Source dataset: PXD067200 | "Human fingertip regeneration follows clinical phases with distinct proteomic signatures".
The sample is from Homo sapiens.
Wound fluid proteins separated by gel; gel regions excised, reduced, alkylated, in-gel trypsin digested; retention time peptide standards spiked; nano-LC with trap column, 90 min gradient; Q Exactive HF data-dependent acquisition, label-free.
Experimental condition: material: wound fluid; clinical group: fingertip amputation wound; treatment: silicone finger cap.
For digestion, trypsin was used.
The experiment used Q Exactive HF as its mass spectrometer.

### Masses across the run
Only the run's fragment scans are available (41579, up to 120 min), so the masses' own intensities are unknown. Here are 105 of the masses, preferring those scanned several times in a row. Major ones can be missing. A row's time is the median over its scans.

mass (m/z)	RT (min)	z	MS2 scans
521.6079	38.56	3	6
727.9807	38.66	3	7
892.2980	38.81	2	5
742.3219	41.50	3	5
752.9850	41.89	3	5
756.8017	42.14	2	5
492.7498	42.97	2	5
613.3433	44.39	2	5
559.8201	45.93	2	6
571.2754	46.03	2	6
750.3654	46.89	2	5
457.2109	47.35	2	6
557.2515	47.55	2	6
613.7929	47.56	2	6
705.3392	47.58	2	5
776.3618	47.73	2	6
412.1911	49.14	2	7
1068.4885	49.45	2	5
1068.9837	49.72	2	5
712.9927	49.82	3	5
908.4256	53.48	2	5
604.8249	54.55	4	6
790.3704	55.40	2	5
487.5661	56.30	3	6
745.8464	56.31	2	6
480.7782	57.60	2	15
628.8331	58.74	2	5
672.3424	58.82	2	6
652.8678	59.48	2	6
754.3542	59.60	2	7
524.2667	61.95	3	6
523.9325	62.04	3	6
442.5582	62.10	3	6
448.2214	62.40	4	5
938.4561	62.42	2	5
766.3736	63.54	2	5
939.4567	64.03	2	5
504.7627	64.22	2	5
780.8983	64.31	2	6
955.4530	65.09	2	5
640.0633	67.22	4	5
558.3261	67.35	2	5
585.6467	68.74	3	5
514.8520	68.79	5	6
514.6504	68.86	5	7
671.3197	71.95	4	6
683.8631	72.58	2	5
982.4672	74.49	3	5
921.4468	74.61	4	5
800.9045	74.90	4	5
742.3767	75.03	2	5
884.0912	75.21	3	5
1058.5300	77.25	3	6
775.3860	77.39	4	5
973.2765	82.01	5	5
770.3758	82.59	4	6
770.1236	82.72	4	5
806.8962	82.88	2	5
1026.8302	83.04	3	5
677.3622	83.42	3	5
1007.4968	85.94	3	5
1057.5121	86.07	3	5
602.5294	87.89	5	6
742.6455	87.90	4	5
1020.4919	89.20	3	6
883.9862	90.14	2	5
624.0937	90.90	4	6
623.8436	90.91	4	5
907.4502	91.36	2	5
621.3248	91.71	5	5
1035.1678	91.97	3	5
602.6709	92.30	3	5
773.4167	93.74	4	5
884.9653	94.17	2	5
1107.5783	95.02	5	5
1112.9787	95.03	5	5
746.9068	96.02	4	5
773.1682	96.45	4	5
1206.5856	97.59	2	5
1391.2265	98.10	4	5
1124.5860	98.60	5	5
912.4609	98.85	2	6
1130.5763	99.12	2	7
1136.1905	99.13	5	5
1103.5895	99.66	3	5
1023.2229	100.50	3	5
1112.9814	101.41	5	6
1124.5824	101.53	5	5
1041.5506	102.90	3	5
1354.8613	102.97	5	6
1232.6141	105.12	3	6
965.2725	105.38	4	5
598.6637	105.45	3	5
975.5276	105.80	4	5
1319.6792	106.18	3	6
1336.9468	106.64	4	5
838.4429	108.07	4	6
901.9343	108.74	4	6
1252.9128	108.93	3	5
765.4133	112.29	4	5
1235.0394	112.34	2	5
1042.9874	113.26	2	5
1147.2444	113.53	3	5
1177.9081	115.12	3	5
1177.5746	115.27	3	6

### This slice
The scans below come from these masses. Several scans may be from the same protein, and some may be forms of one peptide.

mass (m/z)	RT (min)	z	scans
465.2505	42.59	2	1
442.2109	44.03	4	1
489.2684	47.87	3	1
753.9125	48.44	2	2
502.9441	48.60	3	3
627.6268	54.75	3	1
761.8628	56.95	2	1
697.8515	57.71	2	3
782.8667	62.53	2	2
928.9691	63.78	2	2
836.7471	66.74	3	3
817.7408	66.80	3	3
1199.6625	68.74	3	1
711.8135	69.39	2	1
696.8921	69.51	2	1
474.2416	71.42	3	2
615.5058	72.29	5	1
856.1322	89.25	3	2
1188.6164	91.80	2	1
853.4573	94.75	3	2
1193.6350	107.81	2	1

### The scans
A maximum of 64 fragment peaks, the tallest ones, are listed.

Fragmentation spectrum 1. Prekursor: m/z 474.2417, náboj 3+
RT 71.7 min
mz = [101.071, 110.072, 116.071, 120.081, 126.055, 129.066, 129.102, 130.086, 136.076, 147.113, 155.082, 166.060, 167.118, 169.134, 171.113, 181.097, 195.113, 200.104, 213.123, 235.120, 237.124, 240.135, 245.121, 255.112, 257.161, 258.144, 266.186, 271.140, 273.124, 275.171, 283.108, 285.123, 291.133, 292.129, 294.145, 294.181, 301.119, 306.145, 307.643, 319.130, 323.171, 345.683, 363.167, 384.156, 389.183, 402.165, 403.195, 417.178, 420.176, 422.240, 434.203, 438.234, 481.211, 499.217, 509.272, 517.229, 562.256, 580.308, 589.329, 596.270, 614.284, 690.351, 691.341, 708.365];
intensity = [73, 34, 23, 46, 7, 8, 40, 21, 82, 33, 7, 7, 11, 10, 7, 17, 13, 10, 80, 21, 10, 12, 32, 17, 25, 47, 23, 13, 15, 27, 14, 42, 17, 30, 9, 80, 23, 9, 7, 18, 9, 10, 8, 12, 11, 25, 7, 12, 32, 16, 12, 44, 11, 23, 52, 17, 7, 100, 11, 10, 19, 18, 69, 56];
Fragment ions: 147.113 y1 +K, 275.171 y2 +Q, 438.234 y3 +Y, 509.272 y4 +A, 580.308 y5 +A, 708.365 y6 +Q, 319.130 b2 +(+42.01)-EF, 420.176 b3 +T, 517.229 b4 +P, 614.284 b5 +P, 129.102 y1-H2O, 130.086 y1-NH3, 257.161 y2-H2O, 258.144 y2-NH3, 691.341 y6-NH3, 301.119 b2-H2O, 402.165 b3-H2O, 499.217 b4-H2O, 596.270 b5-H2O, 291.133 a2, 167.118 internal-PP-CO, 195.113 internal-PP, 200.104 internal-QA, 271.140 internal-QAA, 292.129 internal-YQ, 294.181 internal-PPV, 306.145 internal-AAY, 363.167 internal-AYQ, 422.240 internal-PPVQ, 434.203 internal-QAAY, 101.071 Q immonium, 120.081 F immonium, 136.076 Y immonium
Peptide: (+42.01)-EFTPPVQAAYQK
Conf.: 85%
From: Hemoglobin subunit beta (HBB, P68871) (or a close relative)

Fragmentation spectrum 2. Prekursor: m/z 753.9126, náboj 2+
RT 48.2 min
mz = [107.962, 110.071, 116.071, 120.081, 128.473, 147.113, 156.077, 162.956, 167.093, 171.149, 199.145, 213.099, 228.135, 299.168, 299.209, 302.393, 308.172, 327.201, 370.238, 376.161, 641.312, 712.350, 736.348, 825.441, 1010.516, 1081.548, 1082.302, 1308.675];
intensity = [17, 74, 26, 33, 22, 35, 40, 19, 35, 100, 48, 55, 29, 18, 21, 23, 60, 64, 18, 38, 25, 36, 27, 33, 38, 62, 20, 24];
Fragment ions: 213.099 y1 +H(+57.02), 376.161 y2 +Y, 641.312 y4 +HK, 712.350 y5 +A, 825.441 y6 +L, 1010.516 y8 +NA, 1081.548 y9 +A, 1308.675 y12 +AGV, 199.145 b2 +VV, 327.201 b4 +AG, 171.149 a2, 299.209 a4, 228.135 internal-VAG, 299.168 internal-NAL, 110.071 H immonium
Peptide: VVAGVANALAHKYH(+57.02)
Conf.: 70%
From: Hemoglobin subunit beta (HBB, P68871) (or a close relative), if the peptide is right

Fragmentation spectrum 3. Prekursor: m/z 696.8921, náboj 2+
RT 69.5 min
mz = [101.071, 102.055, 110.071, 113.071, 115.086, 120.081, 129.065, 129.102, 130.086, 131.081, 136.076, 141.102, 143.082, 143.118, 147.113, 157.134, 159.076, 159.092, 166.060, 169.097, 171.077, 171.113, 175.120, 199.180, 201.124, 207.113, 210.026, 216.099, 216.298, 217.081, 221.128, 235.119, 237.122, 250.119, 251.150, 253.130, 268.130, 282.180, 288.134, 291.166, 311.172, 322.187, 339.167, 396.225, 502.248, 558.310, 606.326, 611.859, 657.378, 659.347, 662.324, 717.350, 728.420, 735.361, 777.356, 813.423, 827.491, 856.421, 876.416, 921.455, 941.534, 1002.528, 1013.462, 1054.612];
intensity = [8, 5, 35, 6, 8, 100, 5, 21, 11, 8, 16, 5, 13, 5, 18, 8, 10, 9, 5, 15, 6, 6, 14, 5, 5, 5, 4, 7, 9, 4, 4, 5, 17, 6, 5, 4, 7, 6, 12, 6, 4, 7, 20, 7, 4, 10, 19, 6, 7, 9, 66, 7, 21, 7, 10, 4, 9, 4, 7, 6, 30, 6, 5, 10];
Fragment ions: 175.120 y1 +R, 322.187 y2 +F, 558.310 y4 +HV, 657.378 y5 +V, 728.420 y6 +A, 827.491 y7 +V, 941.534 y8 +N, 1054.612 y9 +I, 611.859 y11++ +PA, 171.077 b2 +(+26.02)-GS, 268.130 b3 +P, 339.167 b4 +A, 250.119 b3-H2O, 143.082 a2, 311.172 a4, 141.102 internal-PA-CO, 143.118 internal-VA-CO, 169.097 internal-PA, 171.113 internal-VA, 282.180 internal-PAI, 396.225 internal-PAIN, 110.071 H immonium, 120.081 F immonium
Peptide: (+26.02)-GSPAINVAVHVFR
Conf.: 85%
From: Transthyretin (TTR, P02766)

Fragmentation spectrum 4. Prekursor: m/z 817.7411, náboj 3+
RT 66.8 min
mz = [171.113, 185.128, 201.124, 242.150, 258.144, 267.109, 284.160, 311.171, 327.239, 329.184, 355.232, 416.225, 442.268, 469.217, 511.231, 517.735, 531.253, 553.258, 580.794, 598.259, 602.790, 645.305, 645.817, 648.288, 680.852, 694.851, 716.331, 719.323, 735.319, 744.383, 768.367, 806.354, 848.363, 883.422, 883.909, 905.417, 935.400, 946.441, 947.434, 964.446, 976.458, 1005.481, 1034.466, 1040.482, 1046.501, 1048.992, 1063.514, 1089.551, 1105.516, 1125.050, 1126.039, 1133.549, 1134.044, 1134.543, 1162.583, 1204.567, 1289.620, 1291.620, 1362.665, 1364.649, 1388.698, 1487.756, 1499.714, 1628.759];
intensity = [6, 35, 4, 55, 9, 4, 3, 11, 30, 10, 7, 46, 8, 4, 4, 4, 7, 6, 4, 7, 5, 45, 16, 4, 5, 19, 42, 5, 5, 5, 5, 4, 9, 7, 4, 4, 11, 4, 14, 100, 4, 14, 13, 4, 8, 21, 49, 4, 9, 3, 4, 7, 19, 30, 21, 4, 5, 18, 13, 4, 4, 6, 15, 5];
Fragment ions: 416.225 y4, 531.253 y5 +D, 645.305 y6 +N, 716.331 y7 +A, 964.446 y9 +FT, 1063.514 y10 +V, 1162.583 y11 +V, 1291.620 y12 +E, 1362.665 y13 +A, 1499.714 y14 +H, 1628.759 y15 +E, 883.422 y16++ +H, 1005.481 y18++ +PF, 1048.992 y19++ +S, 1134.044 y21++ +GI, 185.128 b2 +AL, 242.150 b3 +G, 355.232 b4 +I, 442.268 b5 +S, 1089.551 b10, 580.794 b11++ +A, 1289.620 b12 +E, 1388.698 b13 +V, 694.851 b13++, 1487.756 b14 +V, 744.383 b14++, 946.441 y9-H2O, 947.434 y9-NH3, 1046.501 y10-NH3, 1040.482 y19-NH3++, 1125.050 y21-H2O++, 327.239 a4, 171.113 internal-LG, 201.124 internal-IS, 258.144 internal-GIS, 267.109 internal-HE, 469.217 internal-SPFH, 511.231 internal-PFHE, 648.288 internal-PFHEH, 719.323 internal-PFHEHA, 1134.543 y21++ isotope
Peptide: ALGISPFHEHAEVVFTANDSGPR
Conf.: 99%
From: Transthyretin (TTR, P02766)

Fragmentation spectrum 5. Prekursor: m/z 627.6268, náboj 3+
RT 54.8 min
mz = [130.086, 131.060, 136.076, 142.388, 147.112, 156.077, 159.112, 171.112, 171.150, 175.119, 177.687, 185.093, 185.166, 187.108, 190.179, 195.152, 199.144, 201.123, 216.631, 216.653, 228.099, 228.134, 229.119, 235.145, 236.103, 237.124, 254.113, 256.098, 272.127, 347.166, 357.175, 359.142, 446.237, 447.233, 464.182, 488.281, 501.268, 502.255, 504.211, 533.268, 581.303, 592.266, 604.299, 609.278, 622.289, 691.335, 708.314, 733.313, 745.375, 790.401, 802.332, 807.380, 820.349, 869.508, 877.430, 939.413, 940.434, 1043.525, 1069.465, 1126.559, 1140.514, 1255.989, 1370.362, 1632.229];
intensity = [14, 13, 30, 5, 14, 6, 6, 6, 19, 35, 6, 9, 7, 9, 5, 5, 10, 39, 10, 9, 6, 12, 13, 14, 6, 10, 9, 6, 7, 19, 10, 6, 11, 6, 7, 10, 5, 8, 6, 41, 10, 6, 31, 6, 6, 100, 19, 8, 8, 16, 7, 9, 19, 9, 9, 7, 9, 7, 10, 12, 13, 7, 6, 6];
Fragment ions: 175.119 y1 +R, 347.166 y3 +GD, 446.237 y4 +V, 533.268 y5 +S, 604.299 y6 +A, 691.335 y7 +S, 790.401 y8 +V, 877.430 y9 +S, 229.119 b2 +DI, 357.175 b3 +Q, 504.211 b4 +M(+15.99), 733.313 b6 +TQ, 820.349 b7 +S, 1043.525 y11-H2O, 802.332 b7-H2O, 940.434 b9-CH4SO, 201.123 a2, 159.112 internal-SV-CO, 185.093 internal-SP, 187.108 internal-SV, 464.182 internal-M(+15.99)TQS
Peptide: DIQM(+15.99)TQSPSSVSASVGDR
Conf.: 99%
From: Immunoglobulin kappa variable 1D-12 (IGKV1D-12, P01611) (or a close relative)

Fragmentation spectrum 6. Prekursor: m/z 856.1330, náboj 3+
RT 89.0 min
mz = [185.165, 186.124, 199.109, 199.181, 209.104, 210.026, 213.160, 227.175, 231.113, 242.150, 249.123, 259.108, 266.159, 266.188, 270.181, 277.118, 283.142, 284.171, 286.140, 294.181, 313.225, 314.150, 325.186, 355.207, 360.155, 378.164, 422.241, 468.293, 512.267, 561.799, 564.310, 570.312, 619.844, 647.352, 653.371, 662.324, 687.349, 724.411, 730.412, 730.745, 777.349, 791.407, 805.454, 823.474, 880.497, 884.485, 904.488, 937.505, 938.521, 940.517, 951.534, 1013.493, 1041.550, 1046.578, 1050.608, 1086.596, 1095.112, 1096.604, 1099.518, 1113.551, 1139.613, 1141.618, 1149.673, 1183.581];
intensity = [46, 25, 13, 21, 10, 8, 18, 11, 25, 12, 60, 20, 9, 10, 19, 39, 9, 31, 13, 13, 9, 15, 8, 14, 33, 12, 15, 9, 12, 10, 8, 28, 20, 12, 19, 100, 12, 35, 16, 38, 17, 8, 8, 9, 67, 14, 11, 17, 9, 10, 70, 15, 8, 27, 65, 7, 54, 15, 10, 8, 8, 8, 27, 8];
Fragment ions: 284.171 y2 +HK, 355.207 y3 +A, 468.293 y4 +L, 653.371 y6 +NA, 724.411 y7 +A, 823.474 y8 +V, 880.497 y9 +G, 951.534 y10 +A, 1050.608 y11 +V, 1149.673 y12 +V, 884.485 y17++, 1046.578 y20++ +PVQ, 1095.112 y21++ +P, 730.412 y21+++, 277.118 b2 +EF, 378.164 b3 +T, 266.159 y2-H2O, 1086.596 y21-NH3++, 259.108 b2-H2O, 360.155 b3-H2O, 1041.550 b20-NH3++, 249.123 a2, 199.109 internal-TP, 209.104 internal-AH, 270.181 internal-VVA, 294.181 internal-PPV, 325.186 internal-PVQ, 422.241 internal-PPVQ, 564.310 internal-PPVQAA, 730.745 y21+++ isotope
Peptide: EFTPPVQAAYQK(+57.02)VVAGVANALAHK
Conf.: 70%
From: Hemoglobin subunit beta (HBB, P68871) (or a close relative), if the peptide is right

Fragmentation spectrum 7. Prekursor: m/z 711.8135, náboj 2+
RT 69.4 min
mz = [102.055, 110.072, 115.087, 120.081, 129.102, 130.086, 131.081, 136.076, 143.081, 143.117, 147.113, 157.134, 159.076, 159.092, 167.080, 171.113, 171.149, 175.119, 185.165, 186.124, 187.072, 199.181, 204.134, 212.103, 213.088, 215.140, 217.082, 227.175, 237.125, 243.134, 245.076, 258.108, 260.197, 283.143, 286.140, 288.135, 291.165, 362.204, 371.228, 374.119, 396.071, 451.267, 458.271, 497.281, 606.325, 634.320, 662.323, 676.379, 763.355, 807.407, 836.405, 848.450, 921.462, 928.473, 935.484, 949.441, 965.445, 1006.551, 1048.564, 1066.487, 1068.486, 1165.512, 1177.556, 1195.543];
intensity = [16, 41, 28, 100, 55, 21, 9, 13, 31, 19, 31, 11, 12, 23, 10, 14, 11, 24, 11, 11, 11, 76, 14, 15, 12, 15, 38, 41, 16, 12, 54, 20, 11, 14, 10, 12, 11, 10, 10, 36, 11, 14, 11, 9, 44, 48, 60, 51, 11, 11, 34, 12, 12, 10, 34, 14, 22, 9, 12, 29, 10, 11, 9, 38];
Fragment ions: none made
Peptide: no reliable match

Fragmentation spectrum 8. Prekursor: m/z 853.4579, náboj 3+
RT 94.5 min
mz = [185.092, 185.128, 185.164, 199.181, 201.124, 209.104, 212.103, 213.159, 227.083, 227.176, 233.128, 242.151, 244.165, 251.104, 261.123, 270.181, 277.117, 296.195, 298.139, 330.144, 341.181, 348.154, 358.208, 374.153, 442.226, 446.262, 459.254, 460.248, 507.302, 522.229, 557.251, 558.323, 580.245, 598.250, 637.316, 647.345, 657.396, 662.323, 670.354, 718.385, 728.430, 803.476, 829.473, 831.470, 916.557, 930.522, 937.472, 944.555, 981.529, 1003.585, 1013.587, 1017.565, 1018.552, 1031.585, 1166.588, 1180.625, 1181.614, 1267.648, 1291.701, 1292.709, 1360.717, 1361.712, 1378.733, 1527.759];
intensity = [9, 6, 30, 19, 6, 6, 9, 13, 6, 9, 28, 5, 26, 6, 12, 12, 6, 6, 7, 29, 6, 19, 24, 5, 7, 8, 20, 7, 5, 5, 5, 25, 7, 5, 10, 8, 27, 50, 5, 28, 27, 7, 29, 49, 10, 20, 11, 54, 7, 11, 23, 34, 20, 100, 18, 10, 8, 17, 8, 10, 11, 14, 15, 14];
Fragment ions: 244.165 y2 +PK, 358.208 y3 +N, 459.254 y4 +T, 558.323 y5 +V, 657.396 y6 +V, 728.430 y7 +A, 829.473 y8 +T, 930.522 y9 +T, 1017.565 y10 +S, 1180.625 y11 +Y, 1267.648 y12 +S, 1527.759 y14 +PY, 647.345 b5, 718.385 b6 +A, 831.470 b7 +L, 944.555 b8 +L, 1031.585 b9 +S, 1291.701 b11 +PY, 1378.733 b12 +S, 341.181 y3-NH3, 442.226 y4-NH3, 1360.717 b12-H2O, 1361.712 b12-NH3, 803.476 a7, 916.557 a8, 1003.585 a9, 185.092 internal-SP, 185.128 internal-IA, 199.181 internal-LL-CO, 201.124 internal-LS, 212.103 internal-NP, 227.176 internal-LL, 233.128 internal-PY-CO, 251.104 internal-YS, 261.123 internal-PY, 270.181 internal-AVV, 330.144 internal-SPY-H2O, 348.154 internal-SPY, 598.250 internal-PYSYS, 1292.709 b11 isotope
Peptide: (+42.01)-RYTIAALLSPYSYSTTAVVTNPK
Conf.: 40%
From: Transthyretin (TTR, P02766), if the peptide is right

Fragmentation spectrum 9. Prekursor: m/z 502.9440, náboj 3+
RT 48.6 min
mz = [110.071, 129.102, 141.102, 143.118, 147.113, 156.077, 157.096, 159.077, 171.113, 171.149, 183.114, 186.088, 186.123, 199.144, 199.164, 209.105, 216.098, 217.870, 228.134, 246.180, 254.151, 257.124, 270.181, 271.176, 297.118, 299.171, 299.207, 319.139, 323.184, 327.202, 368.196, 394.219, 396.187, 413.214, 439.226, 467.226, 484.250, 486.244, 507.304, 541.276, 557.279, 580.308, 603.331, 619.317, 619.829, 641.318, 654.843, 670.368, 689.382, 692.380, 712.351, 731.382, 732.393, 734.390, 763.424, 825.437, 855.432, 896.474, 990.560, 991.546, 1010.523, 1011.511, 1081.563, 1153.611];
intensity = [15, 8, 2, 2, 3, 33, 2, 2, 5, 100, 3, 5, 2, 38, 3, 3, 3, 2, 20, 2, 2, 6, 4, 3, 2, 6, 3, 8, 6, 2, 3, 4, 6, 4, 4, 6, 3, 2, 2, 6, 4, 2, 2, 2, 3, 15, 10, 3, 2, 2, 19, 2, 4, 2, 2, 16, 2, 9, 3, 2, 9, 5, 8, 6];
Fragment ions: 156.077 y1 +H, 319.139 y2 +Y, 641.318 y4 +HK(+57.02), 712.351 y5 +A, 825.437 y6 +L, 896.474 y7 +A, 1010.523 y8 +N, 1081.563 y9 +A, 541.276 y9++, 619.317 y11++ +GV, 654.843 y12++ +A, 199.144 b2 +VV, 270.181 b3 +A, 327.202 b4 +G, 486.244 y3-H2O, 171.149 a2, 299.207 a4, 129.102 internal-GV-CO, 143.118 internal-VA-CO, 157.096 internal-GV, 171.113 internal-VA, 186.088 internal-AN, 209.105 internal-AH, 228.134 internal-VAG, 257.124 internal-ANA, 299.171 internal-NAL, 323.184 internal-HK(+57.02), 394.219 internal-AHK(+57.02), 507.304 internal-LAHK(+57.02), 557.279 internal-AHK(+57.02)Y, 110.071 H immonium
Peptide: VVAGVANALAHK(+57.02)YH
Conf.: 55%
Runners-up: VVAGVANALAH(+57.02)KYH [20%]
These differ only in where the modification sits.
From: Hemoglobin subunit beta (HBB, P68871) (or a close relative), if the peptide is right

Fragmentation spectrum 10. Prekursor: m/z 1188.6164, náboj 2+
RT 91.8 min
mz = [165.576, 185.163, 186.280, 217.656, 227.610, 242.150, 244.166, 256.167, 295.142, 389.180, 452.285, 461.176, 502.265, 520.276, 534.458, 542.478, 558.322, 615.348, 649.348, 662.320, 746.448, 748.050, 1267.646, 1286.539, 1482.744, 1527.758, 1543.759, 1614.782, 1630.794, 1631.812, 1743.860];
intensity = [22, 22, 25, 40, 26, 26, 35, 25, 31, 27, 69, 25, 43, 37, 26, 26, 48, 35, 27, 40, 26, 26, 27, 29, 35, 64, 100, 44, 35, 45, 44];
Fragment ions: 244.166 y2 +PK, 558.322 y5 +VTN, 1267.646 y12, 1543.759 y14 +P(+15.99)Y, 1630.794 y15 +S, 1743.860 y16 +L, 520.276 b5, 746.448 b7 +LL, 502.265 b5-H2O, 615.348 b6-H2O, 256.167 internal-IAA
Peptide: YTIAALLSP(+15.99)YSYSTTAVVTNPK
Conf.: 40%
From: Transthyretin (TTR, P02766), if the peptide is right

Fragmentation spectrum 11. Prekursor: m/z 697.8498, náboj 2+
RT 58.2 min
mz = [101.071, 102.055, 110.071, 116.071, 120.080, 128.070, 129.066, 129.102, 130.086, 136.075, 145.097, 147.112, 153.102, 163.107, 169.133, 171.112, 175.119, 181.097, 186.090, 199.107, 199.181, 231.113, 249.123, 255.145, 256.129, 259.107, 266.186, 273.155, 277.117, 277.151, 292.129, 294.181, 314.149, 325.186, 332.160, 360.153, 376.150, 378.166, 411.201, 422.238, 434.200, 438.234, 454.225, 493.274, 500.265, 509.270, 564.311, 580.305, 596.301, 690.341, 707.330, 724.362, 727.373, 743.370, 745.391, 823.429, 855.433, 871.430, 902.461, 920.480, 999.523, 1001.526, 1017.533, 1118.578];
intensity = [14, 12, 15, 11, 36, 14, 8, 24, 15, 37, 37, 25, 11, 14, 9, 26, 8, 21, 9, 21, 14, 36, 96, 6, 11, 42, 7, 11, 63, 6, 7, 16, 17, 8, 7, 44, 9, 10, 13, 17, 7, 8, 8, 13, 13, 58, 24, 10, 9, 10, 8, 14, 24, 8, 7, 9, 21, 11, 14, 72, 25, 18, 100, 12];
Fragment ions: none made
Peptide: no peptide assigned

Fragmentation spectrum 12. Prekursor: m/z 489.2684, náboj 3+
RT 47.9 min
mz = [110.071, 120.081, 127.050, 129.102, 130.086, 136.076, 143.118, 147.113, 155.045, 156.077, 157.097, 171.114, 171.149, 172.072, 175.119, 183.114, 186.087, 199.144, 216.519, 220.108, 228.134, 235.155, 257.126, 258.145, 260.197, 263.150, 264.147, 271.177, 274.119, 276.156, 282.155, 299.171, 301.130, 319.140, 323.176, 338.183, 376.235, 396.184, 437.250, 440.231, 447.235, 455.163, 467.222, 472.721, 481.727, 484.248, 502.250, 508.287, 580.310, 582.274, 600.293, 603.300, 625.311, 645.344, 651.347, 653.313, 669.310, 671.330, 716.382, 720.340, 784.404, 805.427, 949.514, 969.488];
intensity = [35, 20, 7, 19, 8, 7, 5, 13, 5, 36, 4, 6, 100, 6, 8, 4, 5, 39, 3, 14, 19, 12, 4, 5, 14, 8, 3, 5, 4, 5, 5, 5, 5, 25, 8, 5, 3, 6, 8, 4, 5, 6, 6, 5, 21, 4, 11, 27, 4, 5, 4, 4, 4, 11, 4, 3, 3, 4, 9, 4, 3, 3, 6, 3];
Fragment ions: 156.077 y1 +H, 319.140 y2 +Y, 447.235 y3 +K, 600.293 y4 +H(+15.99), 671.330 y5 +A, 784.404 y6 +L, 969.488 y8 +NA, 199.144 b2 +VV, 301.130 y2-H2O, 582.274 y4-H2O, 171.149 a2, 228.134 internal-VAG, 257.126 internal-ANA, 299.171 internal-NAL, 338.183 internal-LAH(+15.99), 110.071 H immonium, 136.076 Y immonium
Peptide: VVAGVANALAH(+15.99)KYH
Conf.: 90%
From: Hemoglobin subunit beta (HBB, P68871) (or a close relative)

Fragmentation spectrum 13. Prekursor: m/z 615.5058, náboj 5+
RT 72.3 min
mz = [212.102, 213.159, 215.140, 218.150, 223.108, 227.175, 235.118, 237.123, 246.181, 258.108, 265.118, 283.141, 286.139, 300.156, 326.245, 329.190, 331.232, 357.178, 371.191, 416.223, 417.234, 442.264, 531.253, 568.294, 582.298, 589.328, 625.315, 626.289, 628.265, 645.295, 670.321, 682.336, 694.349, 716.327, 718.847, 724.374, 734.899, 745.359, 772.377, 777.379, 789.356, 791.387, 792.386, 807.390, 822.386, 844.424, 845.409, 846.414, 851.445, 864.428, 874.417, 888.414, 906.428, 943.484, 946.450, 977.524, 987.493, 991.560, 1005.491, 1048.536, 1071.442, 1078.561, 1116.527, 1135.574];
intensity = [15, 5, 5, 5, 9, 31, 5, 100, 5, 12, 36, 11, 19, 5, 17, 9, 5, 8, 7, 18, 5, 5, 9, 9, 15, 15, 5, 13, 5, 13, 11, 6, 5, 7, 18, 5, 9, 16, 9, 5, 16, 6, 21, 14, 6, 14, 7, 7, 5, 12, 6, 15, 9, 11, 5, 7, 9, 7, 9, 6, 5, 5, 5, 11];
Fragment ions: 329.190 y3 +GPR, 416.223 y4 +S, 531.253 y5 +D, 645.295 y6 +N, 716.327 y7 +A, 1005.491 y18++, 807.390 b6, 864.428 b7 +G, 977.524 b8 +I, 628.265 y6-NH3, 946.450 y9-H2O, 874.417 y16-H2O++, 846.414 b7-H2O, 223.108 a2
Peptide: SYWK(+58.01)ALGISPFHEHAEVVFTANDSGPR
Conf.: 35%
From: Transthyretin (TTR, P02766), if the peptide is right

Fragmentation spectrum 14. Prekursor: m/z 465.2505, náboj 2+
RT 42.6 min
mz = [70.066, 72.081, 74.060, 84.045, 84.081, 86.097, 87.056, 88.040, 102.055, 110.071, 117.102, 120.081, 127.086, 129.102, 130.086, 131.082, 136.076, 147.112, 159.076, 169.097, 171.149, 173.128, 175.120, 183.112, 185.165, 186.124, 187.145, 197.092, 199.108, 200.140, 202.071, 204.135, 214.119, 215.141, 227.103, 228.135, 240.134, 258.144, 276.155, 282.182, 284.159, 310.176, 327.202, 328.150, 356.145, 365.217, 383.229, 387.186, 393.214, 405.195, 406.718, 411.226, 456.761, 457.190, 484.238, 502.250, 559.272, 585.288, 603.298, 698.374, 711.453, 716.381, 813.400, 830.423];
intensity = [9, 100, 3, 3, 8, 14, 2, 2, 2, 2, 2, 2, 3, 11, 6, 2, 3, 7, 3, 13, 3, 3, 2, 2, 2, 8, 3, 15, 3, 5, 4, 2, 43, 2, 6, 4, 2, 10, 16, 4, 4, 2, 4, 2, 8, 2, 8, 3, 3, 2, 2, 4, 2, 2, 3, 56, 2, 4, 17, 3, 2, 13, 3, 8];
Fragment ions: 147.112 y1 +K, 276.155 y2 +E, 405.195 y3 +E, 502.250 y4 +P, 559.272 y5 +G, 258.144 b3 +GLS, 129.102 y1-H2O, 130.086 y1-NH3, 387.186 y3-H2O, 484.238 y4-H2O, 240.134 b3-H2O, 356.145 internal-PEE, 70.066 P immonium, 84.045 E-H2O immonium, 84.081 K-NH3 immonium, 86.097 L/I immonium, 102.055 E immonium
Peptide: GLSLGPEEK
Conf.: 99%
From: CLOCK-interacting pacemaker (CIPC, Q9C0C6)

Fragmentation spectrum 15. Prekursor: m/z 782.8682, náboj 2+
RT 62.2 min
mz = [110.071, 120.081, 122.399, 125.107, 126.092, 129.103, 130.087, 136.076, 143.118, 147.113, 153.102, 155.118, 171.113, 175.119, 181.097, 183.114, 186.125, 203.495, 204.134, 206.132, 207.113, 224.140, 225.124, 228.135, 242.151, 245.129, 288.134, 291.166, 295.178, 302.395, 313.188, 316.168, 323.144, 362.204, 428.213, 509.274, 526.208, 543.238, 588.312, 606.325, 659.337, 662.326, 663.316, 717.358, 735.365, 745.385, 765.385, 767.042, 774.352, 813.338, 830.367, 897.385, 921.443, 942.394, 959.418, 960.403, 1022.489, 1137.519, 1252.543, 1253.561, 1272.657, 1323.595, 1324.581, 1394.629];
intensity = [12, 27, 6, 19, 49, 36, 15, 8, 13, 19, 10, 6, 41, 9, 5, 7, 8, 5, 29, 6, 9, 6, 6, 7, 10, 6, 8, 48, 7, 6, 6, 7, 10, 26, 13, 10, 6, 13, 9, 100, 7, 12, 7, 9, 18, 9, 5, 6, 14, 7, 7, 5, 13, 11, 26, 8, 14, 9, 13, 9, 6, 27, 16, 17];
Fragment ions: 147.113 y1 +K, 204.134 y2 +G, 291.166 y3 +S, 362.204 y4 +A, 509.274 y5 +F, 606.325 y6 +P, 735.365 y7 +E, 921.443 y8 +W, 1022.489 y9 +T, 1137.519 y10 +D, 1252.543 y11 +D, 1323.595 y12 +A, 1394.629 y13 +A, 171.113 b1 +(+42.01)-K, 242.151 b2 +A, 313.188 b3 +A, 428.213 b4 +D, 543.238 b5 +D, 830.367 b7 +TW, 959.418 b8 +E, 129.103 y1-H2O, 130.087 y1-NH3, 186.125 y2-H2O, 588.312 y6-H2O, 717.358 y7-H2O, 224.140 b2-H2O, 225.124 b2-NH3, 295.178 b3-H2O, 526.208 b5-NH3, 813.338 b7-NH3, 942.394 b8-NH3, 143.118 a1, 774.352 prec-NH3++, 245.129 internal-PF, 288.134 internal-TW, 316.168 internal-PFA, 120.081 F immonium
Peptide: (+42.01)-KAADDTWEPFASGK
Conf.: 90%
From: Transthyretin (TTR, P02766)

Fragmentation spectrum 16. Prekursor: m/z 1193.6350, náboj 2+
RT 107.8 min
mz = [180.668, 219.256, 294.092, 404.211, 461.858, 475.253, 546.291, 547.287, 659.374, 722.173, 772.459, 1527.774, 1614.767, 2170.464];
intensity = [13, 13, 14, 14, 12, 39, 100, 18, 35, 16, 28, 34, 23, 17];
Fragment ions: 1527.774 y14, 404.211 b3 +(+26.02)-YTI, 475.253 b4 +A, 546.291 b5 +A, 659.374 b6 +L, 772.459 b7 +L
Peptide: (+26.02)-YTIAALLSPYSYSTTAVVTNPK
Conf.: 40%
From: Transthyretin (TTR, P02766), if the peptide is right

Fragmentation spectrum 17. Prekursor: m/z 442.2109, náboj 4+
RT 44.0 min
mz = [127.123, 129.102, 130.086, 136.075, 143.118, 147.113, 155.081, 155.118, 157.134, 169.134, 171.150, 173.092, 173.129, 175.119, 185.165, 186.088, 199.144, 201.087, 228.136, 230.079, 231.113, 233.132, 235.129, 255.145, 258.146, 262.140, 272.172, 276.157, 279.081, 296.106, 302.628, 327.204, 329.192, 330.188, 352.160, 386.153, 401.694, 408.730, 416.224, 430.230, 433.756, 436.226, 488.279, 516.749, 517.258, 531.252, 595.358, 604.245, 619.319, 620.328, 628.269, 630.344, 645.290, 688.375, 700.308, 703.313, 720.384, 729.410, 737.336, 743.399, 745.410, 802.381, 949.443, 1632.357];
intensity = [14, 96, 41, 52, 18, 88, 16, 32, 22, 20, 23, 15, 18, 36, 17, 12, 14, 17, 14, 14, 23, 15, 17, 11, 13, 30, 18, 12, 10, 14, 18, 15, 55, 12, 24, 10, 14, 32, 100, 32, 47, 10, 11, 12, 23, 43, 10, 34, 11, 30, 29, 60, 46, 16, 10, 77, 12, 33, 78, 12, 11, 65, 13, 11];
Compared with scan 4, the neutral mass is about 685.39 Da lighter. Recurring here: that scan's y4, y5 and y6. Moved by the same mass, divided by the ion's charge: that scan's b12 to 604.245 (b5 here), b13 to 703.313 (b6 here), b13++ to 352.160 (b6++ here), b14 to 802.381 (b7 here), b14++ to 401.694 (b7++ here).
Fragment ions: 175.119 y1 +R, 272.172 y2 +P, 329.192 y3 +G, 416.224 y4 +S, 531.252 y5 +D, 645.290 y6 +N, 604.245 b5, 302.628 b5++, 703.313 b6 +V, 352.160 b6++, 802.381 b7 +V, 401.694 b7++, 949.443 b8 +F, 255.145 y2-NH3, 628.269 y6-NH3, 386.153 b3-H2O, 516.749 b9-H2O++
Peptide: HEHAEVVFTANDSGPR
Conf.: 99%
From: Transthyretin (TTR, P02766)

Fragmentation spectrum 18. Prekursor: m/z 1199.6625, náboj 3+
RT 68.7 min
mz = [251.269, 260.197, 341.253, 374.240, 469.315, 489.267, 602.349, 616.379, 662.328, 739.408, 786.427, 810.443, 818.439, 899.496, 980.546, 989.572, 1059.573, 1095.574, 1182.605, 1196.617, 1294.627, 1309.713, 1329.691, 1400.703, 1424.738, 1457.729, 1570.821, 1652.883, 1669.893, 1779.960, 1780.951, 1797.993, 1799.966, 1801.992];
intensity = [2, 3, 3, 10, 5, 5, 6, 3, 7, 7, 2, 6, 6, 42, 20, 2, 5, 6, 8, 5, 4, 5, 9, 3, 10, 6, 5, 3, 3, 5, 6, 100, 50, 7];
Fragment ions: 616.379 y5, 374.240 b3 +LFI
Peptide: LFIQLTLSSFHGFLVALQYGFANGEVKAELRK
Conf.: 30%

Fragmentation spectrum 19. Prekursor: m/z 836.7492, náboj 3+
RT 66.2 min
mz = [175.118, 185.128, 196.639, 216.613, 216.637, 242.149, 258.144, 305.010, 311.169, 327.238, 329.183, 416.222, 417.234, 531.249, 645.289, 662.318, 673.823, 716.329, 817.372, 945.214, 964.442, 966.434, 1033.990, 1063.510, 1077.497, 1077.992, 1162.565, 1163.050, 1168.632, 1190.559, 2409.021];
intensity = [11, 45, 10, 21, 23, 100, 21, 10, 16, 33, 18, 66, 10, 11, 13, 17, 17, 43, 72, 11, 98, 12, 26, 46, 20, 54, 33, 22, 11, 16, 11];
Fragment ions: 175.118 y1 +R, 416.222 y4 +SGP, 531.249 y5 +D, 645.289 y6 +N, 716.329 y7 +A, 817.372 y8 +T, 964.442 y9 +F, 1063.510 y10 +V, 1162.565 y11 +V, 1033.990 y18++, 1077.497 y19++ +S, 185.128 b2 +AL, 242.149 b3 +G, 673.823 b12++, 258.144 internal-GIS
Peptide: ALGISPFH(+57.02)EHAEVVFTANDSGPR
Conf.: 25%
Runners-up: ALGISPFHEH(+57.02)AEVVFTANDSGPR [25%]; ALGISPFHEHAE(+57.02)VVFTANDSGPR [10%]; ALGISPFHE(+57.02)HAEVVFTANDSGPR [10%]
These differ only in where the modification sits.
From: Transthyretin (TTR, P02766), if the peptide is right

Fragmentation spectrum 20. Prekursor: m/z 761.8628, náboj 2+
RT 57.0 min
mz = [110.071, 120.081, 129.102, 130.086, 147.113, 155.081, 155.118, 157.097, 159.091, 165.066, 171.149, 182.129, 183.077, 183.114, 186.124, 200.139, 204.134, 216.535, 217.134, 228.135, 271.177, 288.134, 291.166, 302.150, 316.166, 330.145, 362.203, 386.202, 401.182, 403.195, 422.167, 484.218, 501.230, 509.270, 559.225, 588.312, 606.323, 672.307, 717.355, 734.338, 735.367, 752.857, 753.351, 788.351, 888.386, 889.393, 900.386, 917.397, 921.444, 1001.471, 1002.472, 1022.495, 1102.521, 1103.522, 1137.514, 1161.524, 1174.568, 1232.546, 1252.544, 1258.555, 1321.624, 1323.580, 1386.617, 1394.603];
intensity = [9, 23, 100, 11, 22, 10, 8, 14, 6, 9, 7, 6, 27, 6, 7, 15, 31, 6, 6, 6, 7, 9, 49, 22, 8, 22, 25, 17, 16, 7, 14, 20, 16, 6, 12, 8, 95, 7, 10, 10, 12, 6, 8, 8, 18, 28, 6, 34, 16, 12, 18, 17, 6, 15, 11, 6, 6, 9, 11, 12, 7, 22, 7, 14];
Relative to scan 15, the neutral mass is about 42.01 Da lighter. Shared peaks include that scan's y6, y7, y8, y9, y10, y11, y12 and y13. Moved by the same mass: that scan's b2 to 200.139, b3 to 271.177, b4 to 386.202, b5 to 501.230, b7 to 788.351.
Fragment ions: 147.113 y1 +K, 204.134 y2 +G, 291.166 y3 +S, 362.203 y4 +A, 509.270 y5 +F, 606.323 y6 +P, 735.367 y7 +E, 921.444 y8 +W, 1022.495 y9 +T, 1137.514 y10 +D, 1252.544 y11 +D, 1323.580 y12 +A, 1394.603 y13 +A, 200.139 b2 +KA, 271.177 b3 +A, 386.202 b4 +D, 501.230 b5 +D, 788.351 b7 +TW, 917.397 b8 +E, 1161.524 b10 +PF, 1232.546 b11 +A, 129.102 y1-H2O, 130.086 y1-NH3, 186.124 y2-H2O, 588.312 y6-H2O, 717.355 y7-H2O, 182.129 b2-H2O, 183.114 b2-NH3, 752.857 prec-H2O++, 753.351 prec-NH3++, 288.134 internal-TW, 316.166 internal-PFA, 403.195 internal-PFAS, 120.081 F immonium, 159.091 W immonium
Peptide: KAADDTWEPFASGK
Conf.: 99%
From: Transthyretin (TTR, P02766)

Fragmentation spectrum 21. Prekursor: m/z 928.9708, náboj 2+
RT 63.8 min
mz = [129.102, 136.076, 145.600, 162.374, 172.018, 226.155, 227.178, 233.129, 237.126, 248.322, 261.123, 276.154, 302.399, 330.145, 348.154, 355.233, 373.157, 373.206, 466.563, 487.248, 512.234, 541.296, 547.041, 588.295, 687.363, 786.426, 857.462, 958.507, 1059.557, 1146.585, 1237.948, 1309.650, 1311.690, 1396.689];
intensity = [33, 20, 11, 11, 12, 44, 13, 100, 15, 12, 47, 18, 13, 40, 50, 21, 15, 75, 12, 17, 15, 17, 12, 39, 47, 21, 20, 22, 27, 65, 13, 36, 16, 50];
Fragment ions: 276.154 y2 +KE, 373.206 y3 +P, 487.248 y4 +N, 588.295 y5 +T, 687.363 y6 +V, 786.426 y7 +V, 857.462 y8 +A, 958.507 y9 +T, 1059.557 y10 +T, 1146.585 y11 +S, 1309.650 y12 +Y, 1396.689 y13 +S, 226.155 internal-PK, 233.129 internal-PY-CO, 261.123 internal-PY, 348.154 internal-SPY, 136.076 Y immonium
Peptide: LSPYSYSTTAVVTNPKE
Conf.: 99%
From: Transthyretin (TTR, P02766)

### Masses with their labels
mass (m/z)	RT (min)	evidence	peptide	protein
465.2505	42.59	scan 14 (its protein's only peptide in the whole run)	GLSLGPEEK	CIPC (rests on one peptide)
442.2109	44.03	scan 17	HEHAEVVFTANDSGPR	TTR
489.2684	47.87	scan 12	VVAGVANALAH(+15.99)KYH	HBB (or a close relative)
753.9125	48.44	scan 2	VVAGVANALAHKYH(+57.02) (uncertain)	HBB (or a close relative), if the peptide is right
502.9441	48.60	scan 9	VVAGVANALAHK(+57.02)YH (uncertain)	HBB (or a close relative), if the peptide is right
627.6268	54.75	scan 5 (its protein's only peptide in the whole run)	DIQM(+15.99)TQSPSSVSASVGDR	IGKV1D-12 (or a close relative) (rests on one peptide)
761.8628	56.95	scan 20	KAADDTWEPFASGK	TTR
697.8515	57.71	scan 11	unknown	-
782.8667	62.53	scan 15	(+42.01)-KAADDTWEPFASGK	TTR
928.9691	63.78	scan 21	LSPYSYSTTAVVTNPKE	TTR
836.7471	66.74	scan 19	ALGISPFH(+57.02)EHAEVVFTANDSGPR (only a guess)	TTR, if the peptide is right
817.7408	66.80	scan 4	ALGISPFHEHAEVVFTANDSGPR	TTR
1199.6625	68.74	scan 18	LFIQLTLSSFHGFLVALQYGFANGEVKAELRK (only a guess)	-
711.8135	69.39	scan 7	unknown	-
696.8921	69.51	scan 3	(+26.02)-GSPAINVAVHVFR	TTR
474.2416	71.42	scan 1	(+42.01)-EFTPPVQAAYQK	HBB (or a close relative)
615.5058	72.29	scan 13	SYWK(+58.01)ALGISPFHEHAEVVFTANDSGPR (only a guess)	TTR, if the peptide is right
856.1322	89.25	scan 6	EFTPPVQAAYQK(+57.02)VVAGVANALAHK (uncertain)	HBB (or a close relative), if the peptide is right
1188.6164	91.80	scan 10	YTIAALLSP(+15.99)YSYSTTAVVTNPK (only a guess)	TTR, if the peptide is right
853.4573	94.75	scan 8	(+42.01)-RYTIAALLSPYSYSTTAVVTNPK (only a guess)	TTR, if the peptide is right
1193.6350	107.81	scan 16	(+26.02)-YTIAALLSPYSYSTTAVVTNPK (only a guess)	TTR, if the peptide is right

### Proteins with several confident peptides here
- Scans 1 and 12: 2 peptides of Hemoglobin subunit beta (HBB, P68871). These scans cover residues 122-147 of its 147 residues. 1 of the peptides could also come from a close relative. Scans 2, 6 and 9 may belong here too.
- Scans 3, 4, 15, 17, 20 and 21: 5 peptides of Transthyretin (TTR, P02766). These scans cover residues 42-68, 101-123 and 131-147 of its 147 residues. Scans 8, 10, 13, 16 and 19 may belong here too.